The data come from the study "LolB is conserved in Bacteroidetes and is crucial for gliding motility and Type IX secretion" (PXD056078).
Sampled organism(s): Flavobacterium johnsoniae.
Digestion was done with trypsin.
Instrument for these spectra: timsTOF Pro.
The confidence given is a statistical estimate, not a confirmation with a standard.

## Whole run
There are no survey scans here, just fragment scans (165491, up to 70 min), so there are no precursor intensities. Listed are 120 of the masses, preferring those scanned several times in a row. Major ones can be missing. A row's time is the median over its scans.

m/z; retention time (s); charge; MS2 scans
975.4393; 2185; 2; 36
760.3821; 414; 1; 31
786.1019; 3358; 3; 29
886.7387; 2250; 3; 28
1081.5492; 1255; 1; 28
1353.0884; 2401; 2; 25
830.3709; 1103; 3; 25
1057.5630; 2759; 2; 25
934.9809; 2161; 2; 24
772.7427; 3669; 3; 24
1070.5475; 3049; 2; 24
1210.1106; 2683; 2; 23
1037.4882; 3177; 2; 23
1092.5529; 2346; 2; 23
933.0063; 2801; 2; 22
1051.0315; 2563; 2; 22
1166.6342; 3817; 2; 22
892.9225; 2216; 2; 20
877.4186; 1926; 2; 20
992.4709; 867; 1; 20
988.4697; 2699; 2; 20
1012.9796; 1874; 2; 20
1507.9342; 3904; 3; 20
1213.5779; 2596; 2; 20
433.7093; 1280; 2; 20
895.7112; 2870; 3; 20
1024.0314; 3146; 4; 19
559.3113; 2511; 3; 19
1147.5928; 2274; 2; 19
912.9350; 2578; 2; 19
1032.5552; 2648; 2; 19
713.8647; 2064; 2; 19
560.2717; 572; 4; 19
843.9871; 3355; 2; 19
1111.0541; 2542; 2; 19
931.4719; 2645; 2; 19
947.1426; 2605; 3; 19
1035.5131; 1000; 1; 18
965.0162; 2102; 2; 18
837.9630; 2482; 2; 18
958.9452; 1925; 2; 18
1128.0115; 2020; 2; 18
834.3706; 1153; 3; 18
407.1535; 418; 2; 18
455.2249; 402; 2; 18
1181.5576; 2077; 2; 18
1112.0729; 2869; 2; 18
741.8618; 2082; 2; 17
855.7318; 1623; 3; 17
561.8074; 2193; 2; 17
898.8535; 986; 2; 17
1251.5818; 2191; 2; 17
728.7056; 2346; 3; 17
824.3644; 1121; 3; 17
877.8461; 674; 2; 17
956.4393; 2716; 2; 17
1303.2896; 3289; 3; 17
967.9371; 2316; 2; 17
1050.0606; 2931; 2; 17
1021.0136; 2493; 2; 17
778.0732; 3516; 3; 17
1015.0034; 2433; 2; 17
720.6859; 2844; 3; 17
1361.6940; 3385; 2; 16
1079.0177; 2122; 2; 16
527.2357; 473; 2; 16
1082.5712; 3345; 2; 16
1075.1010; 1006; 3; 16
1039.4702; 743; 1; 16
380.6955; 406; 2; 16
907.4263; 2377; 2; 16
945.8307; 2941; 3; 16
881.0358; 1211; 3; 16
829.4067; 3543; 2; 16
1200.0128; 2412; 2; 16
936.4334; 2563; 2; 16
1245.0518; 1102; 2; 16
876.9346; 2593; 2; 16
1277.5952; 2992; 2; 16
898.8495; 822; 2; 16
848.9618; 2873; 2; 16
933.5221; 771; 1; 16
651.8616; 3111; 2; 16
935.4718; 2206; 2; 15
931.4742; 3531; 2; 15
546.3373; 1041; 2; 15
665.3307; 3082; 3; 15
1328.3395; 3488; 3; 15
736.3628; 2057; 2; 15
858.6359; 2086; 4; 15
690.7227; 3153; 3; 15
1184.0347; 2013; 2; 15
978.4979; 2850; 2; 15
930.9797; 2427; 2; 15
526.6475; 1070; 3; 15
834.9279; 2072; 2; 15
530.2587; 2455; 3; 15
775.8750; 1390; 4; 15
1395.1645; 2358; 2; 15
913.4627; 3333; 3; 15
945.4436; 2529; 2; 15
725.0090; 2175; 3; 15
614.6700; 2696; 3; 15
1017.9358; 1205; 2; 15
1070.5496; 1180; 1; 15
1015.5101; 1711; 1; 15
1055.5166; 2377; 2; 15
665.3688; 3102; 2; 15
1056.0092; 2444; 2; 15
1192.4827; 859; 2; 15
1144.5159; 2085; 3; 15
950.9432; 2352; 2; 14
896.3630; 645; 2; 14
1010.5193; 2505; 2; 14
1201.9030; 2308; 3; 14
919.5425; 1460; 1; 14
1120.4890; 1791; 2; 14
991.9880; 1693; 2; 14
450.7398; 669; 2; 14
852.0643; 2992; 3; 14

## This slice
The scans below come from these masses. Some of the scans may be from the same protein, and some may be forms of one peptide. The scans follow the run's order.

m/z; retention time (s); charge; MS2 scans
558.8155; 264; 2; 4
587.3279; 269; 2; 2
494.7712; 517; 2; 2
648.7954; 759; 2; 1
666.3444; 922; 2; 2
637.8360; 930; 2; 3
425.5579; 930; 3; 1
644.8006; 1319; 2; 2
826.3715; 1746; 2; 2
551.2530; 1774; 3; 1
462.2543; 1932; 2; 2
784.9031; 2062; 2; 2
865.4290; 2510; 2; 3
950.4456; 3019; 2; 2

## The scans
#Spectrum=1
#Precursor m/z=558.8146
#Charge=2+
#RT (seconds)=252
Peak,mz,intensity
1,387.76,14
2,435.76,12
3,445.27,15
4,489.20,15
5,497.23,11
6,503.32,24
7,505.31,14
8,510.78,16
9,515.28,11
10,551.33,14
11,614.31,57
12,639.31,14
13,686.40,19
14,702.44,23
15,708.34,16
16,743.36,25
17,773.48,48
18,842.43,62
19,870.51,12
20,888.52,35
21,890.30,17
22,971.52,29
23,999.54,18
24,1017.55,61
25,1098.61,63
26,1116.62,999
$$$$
Leading candidate: VEDAAKEVKK [0.99]
Source protein: Lipoprotein (BKM63_09630, A0A1J7BT76)
Ions assigned: 435.76 [y8-H2O++], 503.32 [y4], 614.31 [b6], 702.44 [y6], 743.36 [b7], 773.48 [y7], 842.43 [b8], 870.51 [y8-H2O], 888.52 [y8], 999.54 [y9-H2O], 1017.55 [y9], 1116.62 [precursor]

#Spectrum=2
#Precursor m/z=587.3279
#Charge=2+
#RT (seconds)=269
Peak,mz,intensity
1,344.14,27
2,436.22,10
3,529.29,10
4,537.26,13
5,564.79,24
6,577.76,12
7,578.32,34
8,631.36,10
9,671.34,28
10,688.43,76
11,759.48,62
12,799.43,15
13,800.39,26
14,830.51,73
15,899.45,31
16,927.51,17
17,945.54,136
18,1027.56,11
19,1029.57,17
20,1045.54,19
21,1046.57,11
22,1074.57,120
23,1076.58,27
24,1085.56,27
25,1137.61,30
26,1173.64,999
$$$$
Against scan 1, this peptide measures about 57.03 Da heavier. Moved by the same mass: that scan's b6 to 671.34, b7 to 800.39, b8 to 899.45, y6 to 759.48, y7 to 830.51.
Leading candidate: VEDAAK[Carbamidomethyl]EVKK [0.70]; else another sequence or form [0.30]
Source protein: Lipoprotein (BKM63_09630, A0A1J7BT76), if the peptide is right
Ions assigned: 344.14 [b3], 529.29 [y9-NH3++], 578.32 [precursor-H2O++], 671.34 [b6], 688.43 [y5], 759.48 [y6], 800.39 [b7], 830.51 [y7], 899.45 [b8], 945.54 [y8], 1027.56 [b9], 1074.57 [y9], 1173.64 [precursor]

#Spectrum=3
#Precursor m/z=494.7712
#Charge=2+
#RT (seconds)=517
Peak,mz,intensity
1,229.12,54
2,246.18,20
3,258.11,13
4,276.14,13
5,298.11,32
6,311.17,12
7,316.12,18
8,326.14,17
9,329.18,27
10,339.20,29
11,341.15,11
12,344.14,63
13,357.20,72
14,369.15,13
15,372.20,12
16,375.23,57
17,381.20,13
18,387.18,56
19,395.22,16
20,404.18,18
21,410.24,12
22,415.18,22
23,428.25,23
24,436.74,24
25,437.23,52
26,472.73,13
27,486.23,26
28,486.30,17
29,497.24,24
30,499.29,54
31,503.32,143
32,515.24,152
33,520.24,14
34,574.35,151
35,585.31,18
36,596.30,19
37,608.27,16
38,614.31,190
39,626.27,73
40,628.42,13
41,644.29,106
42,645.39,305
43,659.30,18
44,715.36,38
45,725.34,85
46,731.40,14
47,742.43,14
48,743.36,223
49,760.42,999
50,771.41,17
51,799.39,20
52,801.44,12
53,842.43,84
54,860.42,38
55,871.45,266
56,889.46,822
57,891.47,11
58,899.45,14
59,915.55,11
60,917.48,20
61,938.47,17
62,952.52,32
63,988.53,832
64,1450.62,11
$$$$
Compared with scan 1, this peptide measures about 128.09 Da lighter. The peaks in common include that scan's b6, b7 and b8. Shifted by that mass: scan 1's y4 to 375.23 (y3 here), y6 to 574.35 (y5 here), y7 to 645.39 (y6 here), y8 to 760.42 (y7 here), y9 to 889.46 (y8 here).
Leading candidate: VEDAAKEVK [0.99]
Source protein: Lipoprotein (BKM63_09630, A0A1J7BT76)
Ions assigned: 229.12 [b2], 246.18 [y2], 258.11 [internal DAA], 326.14 [b3-H2O], 329.18 [internal AKE], 344.14 [b3], 372.20 [y7-NH3++], 375.23 [y3], 415.18 [b4], 428.25 [internal AKEV], 486.23 [b5], 486.30 [y4-NH3], 503.32 [y4], 574.35 [y5], 596.30 [b6-H2O], 614.31 [b6], 645.39 [y6], 715.36 [a7], 725.34 [b7-H2O], 743.36 [b7], 760.42 [y7], 842.43 [b8], 871.45 [y8-H2O], 889.46 [y8], 988.53 [precursor]

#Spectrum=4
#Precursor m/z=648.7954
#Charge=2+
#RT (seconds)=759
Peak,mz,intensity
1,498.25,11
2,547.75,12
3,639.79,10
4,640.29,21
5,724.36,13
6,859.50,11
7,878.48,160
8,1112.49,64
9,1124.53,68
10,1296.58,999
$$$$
Leading candidate: GDEDREGYISR [0.90]
Source protein: Phosphoadenosine phosphosulfate reductase (Fjoh_3011, A5FFI6)
Ions assigned: 498.25 [y8++], 639.79 [precursor-H2O++], 640.29 [precursor-NH3++], 724.36 [y6], 1124.53 [y9], 1296.58 [precursor]

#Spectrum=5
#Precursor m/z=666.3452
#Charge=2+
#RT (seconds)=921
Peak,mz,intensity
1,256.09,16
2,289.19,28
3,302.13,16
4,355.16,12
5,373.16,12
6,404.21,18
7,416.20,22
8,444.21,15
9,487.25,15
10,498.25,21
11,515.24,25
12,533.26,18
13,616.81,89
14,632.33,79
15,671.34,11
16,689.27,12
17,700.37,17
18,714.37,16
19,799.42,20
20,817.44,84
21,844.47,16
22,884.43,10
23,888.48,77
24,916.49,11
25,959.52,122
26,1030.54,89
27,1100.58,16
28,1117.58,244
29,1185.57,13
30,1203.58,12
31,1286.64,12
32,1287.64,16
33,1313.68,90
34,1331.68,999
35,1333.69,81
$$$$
Leading candidate: VDSAAAK[Carbamidomethyl]VEDAAK [0.90]
Source protein: Lipoprotein (BKM63_09630, A0A1J7BT76)
Ions assigned: 289.19 [y3], 302.13 [b3], 355.16 [b4-H2O], 404.21 [y4], 444.21 [b5], 487.25 [a6], 515.24 [b6], 533.26 [y5], 616.81 [y12++], 632.33 [y6], 700.37 [b7], 799.42 [b8], 817.44 [y7], 888.48 [y8], 959.52 [y9], 1030.54 [y10], 1117.58 [y11], 1185.57 [b12], 1331.68 [precursor]

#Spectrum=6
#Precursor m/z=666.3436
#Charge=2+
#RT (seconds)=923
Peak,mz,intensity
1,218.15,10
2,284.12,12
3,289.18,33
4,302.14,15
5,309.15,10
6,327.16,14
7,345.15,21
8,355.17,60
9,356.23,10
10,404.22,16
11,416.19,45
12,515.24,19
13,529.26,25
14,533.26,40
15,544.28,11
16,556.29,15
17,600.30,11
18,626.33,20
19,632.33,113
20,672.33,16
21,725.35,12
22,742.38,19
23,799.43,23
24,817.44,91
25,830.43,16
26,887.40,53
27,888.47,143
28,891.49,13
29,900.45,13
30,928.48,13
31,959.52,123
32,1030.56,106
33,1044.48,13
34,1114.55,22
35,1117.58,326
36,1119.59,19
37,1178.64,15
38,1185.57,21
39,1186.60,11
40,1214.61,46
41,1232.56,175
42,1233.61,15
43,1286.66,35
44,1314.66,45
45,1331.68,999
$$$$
Same precursor as scan 5 and at about the same time. The peaks in common include that scan's y4, y5, y6, y7, y8, y9, y10 and y11.
Leading candidate: VDSAAAK[Carbamidomethyl]VEDAAK [0.90]
Source protein: Lipoprotein (BKM63_09630, A0A1J7BT76)
Ions assigned: 218.15 [y2], 284.12 [b3-H2O], 289.18 [y3], 302.14 [b3], 355.17 [b4-H2O], 356.23 [internal AK[Carbamidomethyl]V], 404.22 [y4], 515.24 [b6], 533.26 [y5], 632.33 [y6], 799.43 [b8], 817.44 [y7], 888.47 [y8], 928.48 [b9], 959.52 [y9], 1030.56 [y10], 1114.55 [b11], 1117.58 [y11], 1185.57 [b12], 1214.61 [y12-H2O], 1331.68 [precursor]

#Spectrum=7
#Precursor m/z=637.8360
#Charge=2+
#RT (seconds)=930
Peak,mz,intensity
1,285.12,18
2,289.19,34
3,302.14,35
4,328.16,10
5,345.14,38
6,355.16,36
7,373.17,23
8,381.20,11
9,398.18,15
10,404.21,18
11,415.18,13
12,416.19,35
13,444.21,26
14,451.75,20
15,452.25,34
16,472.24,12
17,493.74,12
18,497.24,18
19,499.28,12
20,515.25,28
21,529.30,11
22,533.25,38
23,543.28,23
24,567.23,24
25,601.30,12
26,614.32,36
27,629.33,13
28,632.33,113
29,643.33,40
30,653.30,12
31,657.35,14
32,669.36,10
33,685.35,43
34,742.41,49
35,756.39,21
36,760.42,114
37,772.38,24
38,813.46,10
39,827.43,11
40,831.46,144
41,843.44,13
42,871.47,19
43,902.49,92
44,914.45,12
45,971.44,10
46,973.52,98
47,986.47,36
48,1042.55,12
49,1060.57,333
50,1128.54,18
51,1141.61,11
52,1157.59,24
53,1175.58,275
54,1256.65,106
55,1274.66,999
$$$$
Against scan 6, the neutral mass is about 57.02 Da lighter. The peaks in common include that scan's b3, b6, y3, y4, y5 and y6. Shifted by that mass: scan 6's b8 to 742.41, b9 to 871.47, b12 to 1128.54, y7 to 760.42, y8 to 831.46.
Leading candidate: VDSAAAKVEDAAK [0.99]
Source protein: Lipoprotein (BKM63_09630, A0A1J7BT76)
Ions assigned: 289.19 [y3], 302.14 [b3], 345.14 [internal DSAA], 355.16 [b4-H2O], 373.17 [b4], 404.21 [y4], 415.18 [internal VEDA], 444.21 [b5], 451.75 [y9++], 472.24 [internal KVED], 493.74 [b10++], 497.24 [b6-H2O], 515.25 [b6], 533.25 [y5], 614.32 [y6-H2O], 629.33 [precursor-NH3++], 632.33 [y6], 643.33 [b7], 742.41 [b8], 760.42 [y7], 813.46 [y8-H2O], 831.46 [y8], 871.47 [b9], 902.49 [y9], 973.52 [y10], 986.47 [b10], 1042.55 [y11-H2O], 1060.57 [y11], 1128.54 [b12], 1157.59 [y12-H2O], 1175.58 [y12], 1274.66 [precursor]

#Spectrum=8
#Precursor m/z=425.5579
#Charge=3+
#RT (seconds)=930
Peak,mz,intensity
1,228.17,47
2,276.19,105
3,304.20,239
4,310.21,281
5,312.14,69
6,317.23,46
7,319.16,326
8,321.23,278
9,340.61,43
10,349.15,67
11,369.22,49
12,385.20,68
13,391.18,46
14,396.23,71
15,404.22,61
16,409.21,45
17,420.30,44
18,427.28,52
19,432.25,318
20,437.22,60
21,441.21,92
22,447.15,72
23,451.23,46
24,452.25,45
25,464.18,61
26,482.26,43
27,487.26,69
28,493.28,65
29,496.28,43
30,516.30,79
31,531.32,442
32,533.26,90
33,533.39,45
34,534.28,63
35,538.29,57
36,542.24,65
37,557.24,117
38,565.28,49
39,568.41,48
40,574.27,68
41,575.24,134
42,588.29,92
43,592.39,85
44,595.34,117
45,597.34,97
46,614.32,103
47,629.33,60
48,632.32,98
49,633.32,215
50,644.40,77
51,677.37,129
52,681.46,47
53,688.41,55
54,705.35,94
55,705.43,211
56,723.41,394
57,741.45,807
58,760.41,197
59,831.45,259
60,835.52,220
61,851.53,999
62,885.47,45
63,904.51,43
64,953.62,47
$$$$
Same neutral mass as scan 7, at another charge and at about the same time. Shared peaks include scan 7's y4, y5, y6, y7 and y8.
Leading candidate: VDSAAAKVEDAAK [0.90]
Source protein: Lipoprotein (BKM63_09630, A0A1J7BT76)
Ions assigned: 404.22 [y4], 487.26 [y10++], 533.26 [y5], 588.29 [y12++], 614.32 [y6-H2O], 632.32 [y6], 760.41 [y7], 831.45 [y8], 885.47 [y9-NH3]

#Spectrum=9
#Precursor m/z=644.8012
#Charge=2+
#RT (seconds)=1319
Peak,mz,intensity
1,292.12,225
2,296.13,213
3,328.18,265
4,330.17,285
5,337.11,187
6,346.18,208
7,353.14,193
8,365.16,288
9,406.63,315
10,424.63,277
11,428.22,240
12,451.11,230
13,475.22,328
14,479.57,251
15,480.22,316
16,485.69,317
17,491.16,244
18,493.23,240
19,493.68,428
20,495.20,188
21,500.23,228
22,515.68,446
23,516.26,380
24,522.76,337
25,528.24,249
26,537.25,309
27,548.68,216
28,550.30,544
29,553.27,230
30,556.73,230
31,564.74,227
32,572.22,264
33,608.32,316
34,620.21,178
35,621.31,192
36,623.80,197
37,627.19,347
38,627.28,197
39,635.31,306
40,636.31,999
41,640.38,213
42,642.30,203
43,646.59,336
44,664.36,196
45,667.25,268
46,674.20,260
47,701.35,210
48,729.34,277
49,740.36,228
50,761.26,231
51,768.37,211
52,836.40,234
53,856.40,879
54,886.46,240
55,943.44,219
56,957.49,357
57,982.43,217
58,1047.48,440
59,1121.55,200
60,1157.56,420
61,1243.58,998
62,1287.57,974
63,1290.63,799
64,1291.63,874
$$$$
Leading candidate: no peptide assigned

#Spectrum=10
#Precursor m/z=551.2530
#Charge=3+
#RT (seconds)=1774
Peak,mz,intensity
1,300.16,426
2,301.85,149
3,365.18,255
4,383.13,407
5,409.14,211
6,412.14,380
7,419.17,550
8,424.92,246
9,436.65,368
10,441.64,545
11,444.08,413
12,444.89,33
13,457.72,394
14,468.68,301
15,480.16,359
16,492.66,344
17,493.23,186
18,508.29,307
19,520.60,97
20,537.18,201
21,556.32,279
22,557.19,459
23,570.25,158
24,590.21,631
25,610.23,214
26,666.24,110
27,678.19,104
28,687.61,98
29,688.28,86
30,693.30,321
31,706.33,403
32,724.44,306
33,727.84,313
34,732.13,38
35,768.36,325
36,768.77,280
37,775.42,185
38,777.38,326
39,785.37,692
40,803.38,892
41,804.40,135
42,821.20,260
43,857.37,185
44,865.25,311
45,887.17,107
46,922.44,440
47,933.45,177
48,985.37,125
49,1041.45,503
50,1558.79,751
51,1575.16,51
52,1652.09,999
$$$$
Leading candidate: AEYDEIQPGFHMSK [0.60]; else another sequence or form [0.40]
Source protein: MmcQ-like protein (BKM63_07830, A0A1J7CAN8), if the peptide is right
Ions assigned: 365.18 [y3], 590.21 [b5-H2O], 706.33 [y6], 785.37 [y7-H2O], 803.38 [y7]

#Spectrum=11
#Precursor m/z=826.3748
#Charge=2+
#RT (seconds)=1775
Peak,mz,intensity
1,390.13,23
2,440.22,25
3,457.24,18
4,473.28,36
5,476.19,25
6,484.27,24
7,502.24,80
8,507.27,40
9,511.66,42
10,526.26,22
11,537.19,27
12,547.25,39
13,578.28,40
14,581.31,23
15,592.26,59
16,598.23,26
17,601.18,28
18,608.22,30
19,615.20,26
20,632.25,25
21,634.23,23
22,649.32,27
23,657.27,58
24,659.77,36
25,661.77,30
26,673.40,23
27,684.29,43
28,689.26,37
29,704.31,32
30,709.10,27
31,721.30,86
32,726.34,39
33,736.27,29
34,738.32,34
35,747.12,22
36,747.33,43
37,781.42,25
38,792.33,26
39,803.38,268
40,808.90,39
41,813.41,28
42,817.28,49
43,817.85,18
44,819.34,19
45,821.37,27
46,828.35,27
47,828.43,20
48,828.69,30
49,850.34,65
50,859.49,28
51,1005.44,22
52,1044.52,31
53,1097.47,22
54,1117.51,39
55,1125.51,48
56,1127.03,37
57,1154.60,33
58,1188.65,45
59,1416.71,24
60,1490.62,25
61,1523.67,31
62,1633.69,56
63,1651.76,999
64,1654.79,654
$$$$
Leading candidate: AEYDEIQPGFHMSK [0.90]
Source protein: MmcQ-like protein (BKM63_07830, A0A1J7CAN8)
Ions assigned: 502.24 [y4], 578.28 [y10-H2O++], 608.22 [b5], 649.32 [y5], 721.30 [b6], 726.34 [y12++], 803.38 [y7], 817.85 [precursor-NH3++], 1044.52 [y9]

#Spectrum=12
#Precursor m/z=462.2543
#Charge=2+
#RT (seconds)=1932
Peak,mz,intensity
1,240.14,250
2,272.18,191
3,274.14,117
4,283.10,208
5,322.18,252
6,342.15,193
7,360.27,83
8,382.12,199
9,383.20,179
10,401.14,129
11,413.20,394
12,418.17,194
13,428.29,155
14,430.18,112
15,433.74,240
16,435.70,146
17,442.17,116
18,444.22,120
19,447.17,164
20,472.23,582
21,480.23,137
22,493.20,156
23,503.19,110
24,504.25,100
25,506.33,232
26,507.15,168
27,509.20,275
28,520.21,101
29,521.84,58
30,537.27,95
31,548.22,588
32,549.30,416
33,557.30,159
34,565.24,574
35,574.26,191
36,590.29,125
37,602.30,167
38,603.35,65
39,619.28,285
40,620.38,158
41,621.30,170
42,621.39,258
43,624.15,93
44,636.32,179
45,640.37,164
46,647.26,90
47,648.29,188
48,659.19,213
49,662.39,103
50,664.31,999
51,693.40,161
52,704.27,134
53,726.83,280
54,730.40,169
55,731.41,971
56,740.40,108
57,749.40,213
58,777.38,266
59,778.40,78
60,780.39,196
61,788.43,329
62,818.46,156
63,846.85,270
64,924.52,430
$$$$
Leading candidate: not identified

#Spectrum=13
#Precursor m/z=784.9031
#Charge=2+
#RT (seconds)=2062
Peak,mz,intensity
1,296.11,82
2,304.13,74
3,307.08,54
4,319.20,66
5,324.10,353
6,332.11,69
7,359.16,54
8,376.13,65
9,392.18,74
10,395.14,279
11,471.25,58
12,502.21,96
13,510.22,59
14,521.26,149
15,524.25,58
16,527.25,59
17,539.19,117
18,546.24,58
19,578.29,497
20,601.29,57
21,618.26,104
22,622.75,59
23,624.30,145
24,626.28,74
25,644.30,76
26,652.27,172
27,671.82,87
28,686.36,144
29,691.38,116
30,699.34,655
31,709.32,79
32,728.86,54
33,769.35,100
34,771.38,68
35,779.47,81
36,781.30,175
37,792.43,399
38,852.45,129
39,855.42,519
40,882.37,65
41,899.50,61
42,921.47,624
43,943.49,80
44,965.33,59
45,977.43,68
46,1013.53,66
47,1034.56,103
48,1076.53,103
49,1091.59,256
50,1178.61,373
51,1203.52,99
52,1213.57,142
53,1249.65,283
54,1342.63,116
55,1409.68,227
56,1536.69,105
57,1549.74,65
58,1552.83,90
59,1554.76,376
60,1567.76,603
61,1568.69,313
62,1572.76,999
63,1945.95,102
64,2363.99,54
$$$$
Leading candidate: ILEDSGVGVPEYYK [0.90]
Source protein: Phosphoadenosine phosphosulfate reductase (Fjoh_3011, A5FFI6)
Ions assigned: 471.25 [b4], 671.82 [y12++], 699.34 [y5], 771.38 [b8], 852.45 [b9-H2O], 855.42 [y7], 1213.57 [y11], 1342.63 [y12]

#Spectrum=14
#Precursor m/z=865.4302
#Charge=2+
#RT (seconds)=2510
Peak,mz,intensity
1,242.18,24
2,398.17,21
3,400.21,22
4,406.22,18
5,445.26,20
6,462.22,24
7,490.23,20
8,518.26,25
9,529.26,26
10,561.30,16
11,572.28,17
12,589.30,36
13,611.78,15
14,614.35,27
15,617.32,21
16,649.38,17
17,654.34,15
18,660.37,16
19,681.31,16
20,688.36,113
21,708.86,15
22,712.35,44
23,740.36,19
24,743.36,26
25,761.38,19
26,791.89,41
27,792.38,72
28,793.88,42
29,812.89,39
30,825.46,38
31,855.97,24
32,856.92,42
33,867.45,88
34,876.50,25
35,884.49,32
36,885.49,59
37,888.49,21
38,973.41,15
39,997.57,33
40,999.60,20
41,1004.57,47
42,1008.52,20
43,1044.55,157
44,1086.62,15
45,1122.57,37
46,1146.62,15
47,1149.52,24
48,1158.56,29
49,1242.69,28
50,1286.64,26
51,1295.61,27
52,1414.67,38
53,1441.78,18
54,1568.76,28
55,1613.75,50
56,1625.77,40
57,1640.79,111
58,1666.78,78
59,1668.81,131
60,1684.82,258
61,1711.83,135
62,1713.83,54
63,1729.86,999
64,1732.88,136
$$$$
Leading candidate: none found

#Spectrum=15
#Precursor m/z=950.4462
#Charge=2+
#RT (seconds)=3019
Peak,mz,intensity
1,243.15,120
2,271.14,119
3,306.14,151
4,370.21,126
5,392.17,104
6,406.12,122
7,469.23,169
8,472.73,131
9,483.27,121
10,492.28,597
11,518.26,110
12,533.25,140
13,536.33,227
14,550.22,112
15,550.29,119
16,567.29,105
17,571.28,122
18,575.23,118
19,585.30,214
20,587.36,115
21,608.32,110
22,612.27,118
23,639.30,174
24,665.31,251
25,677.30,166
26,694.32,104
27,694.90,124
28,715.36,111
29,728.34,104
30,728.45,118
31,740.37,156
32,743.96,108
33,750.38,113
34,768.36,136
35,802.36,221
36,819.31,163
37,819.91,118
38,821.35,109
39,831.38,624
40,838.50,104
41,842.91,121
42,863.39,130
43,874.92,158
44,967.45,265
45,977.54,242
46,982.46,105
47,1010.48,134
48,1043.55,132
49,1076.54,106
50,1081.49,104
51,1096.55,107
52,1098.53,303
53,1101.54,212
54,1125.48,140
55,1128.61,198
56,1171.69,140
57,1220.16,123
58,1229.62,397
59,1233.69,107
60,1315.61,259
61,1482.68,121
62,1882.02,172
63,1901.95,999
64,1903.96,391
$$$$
Leading candidate: no confident match

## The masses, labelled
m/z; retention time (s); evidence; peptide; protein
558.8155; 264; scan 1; VEDAAKEVKK; Lipoprotein (A0A1J7BT76)
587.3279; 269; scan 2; VEDAAK[Carbamidomethyl]EVKK (uncertain); Lipoprotein (A0A1J7BT76), if the peptide is right
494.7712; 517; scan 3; VEDAAKEVK; Lipoprotein (A0A1J7BT76)
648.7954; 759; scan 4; GDEDREGYISR; Phosphoadenosine phosphosulfate reductase (A5FFI6)
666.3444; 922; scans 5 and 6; VDSAAAK[Carbamidomethyl]VEDAAK; Lipoprotein (A0A1J7BT76)
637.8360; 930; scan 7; VDSAAAKVEDAAK; Lipoprotein (A0A1J7BT76)
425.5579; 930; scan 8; VDSAAAKVEDAAK; Lipoprotein (A0A1J7BT76)
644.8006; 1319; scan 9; unknown; -
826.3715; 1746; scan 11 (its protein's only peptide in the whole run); AEYDEIQPGFHMSK; MmcQ-like protein (A0A1J7CAN8) (rests on one peptide)
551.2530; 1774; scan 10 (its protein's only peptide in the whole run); AEYDEIQPGFHMSK (uncertain); MmcQ-like protein (A0A1J7CAN8), if the peptide is right (rests on one peptide)
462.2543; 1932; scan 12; unknown; -
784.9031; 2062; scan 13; ILEDSGVGVPEYYK; Phosphoadenosine phosphosulfate reductase (A5FFI6)
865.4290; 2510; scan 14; unknown; -
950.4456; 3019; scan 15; unknown; -

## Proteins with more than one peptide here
- Scans 1, 3, 5, 6, 7 and 8: 3 peptides of Lipoprotein (BKM63_09630, A0A1J7BT76). These scans cover residues 58-74 of its 74 residues. Scan 2 may belong here too.
- Scans 4 and 13: 2 peptides of Phosphoadenosine phosphosulfate reductase (Fjoh_3011, A5FFI6). These scans cover residues 120-130 and 245-258 of its 368 residues.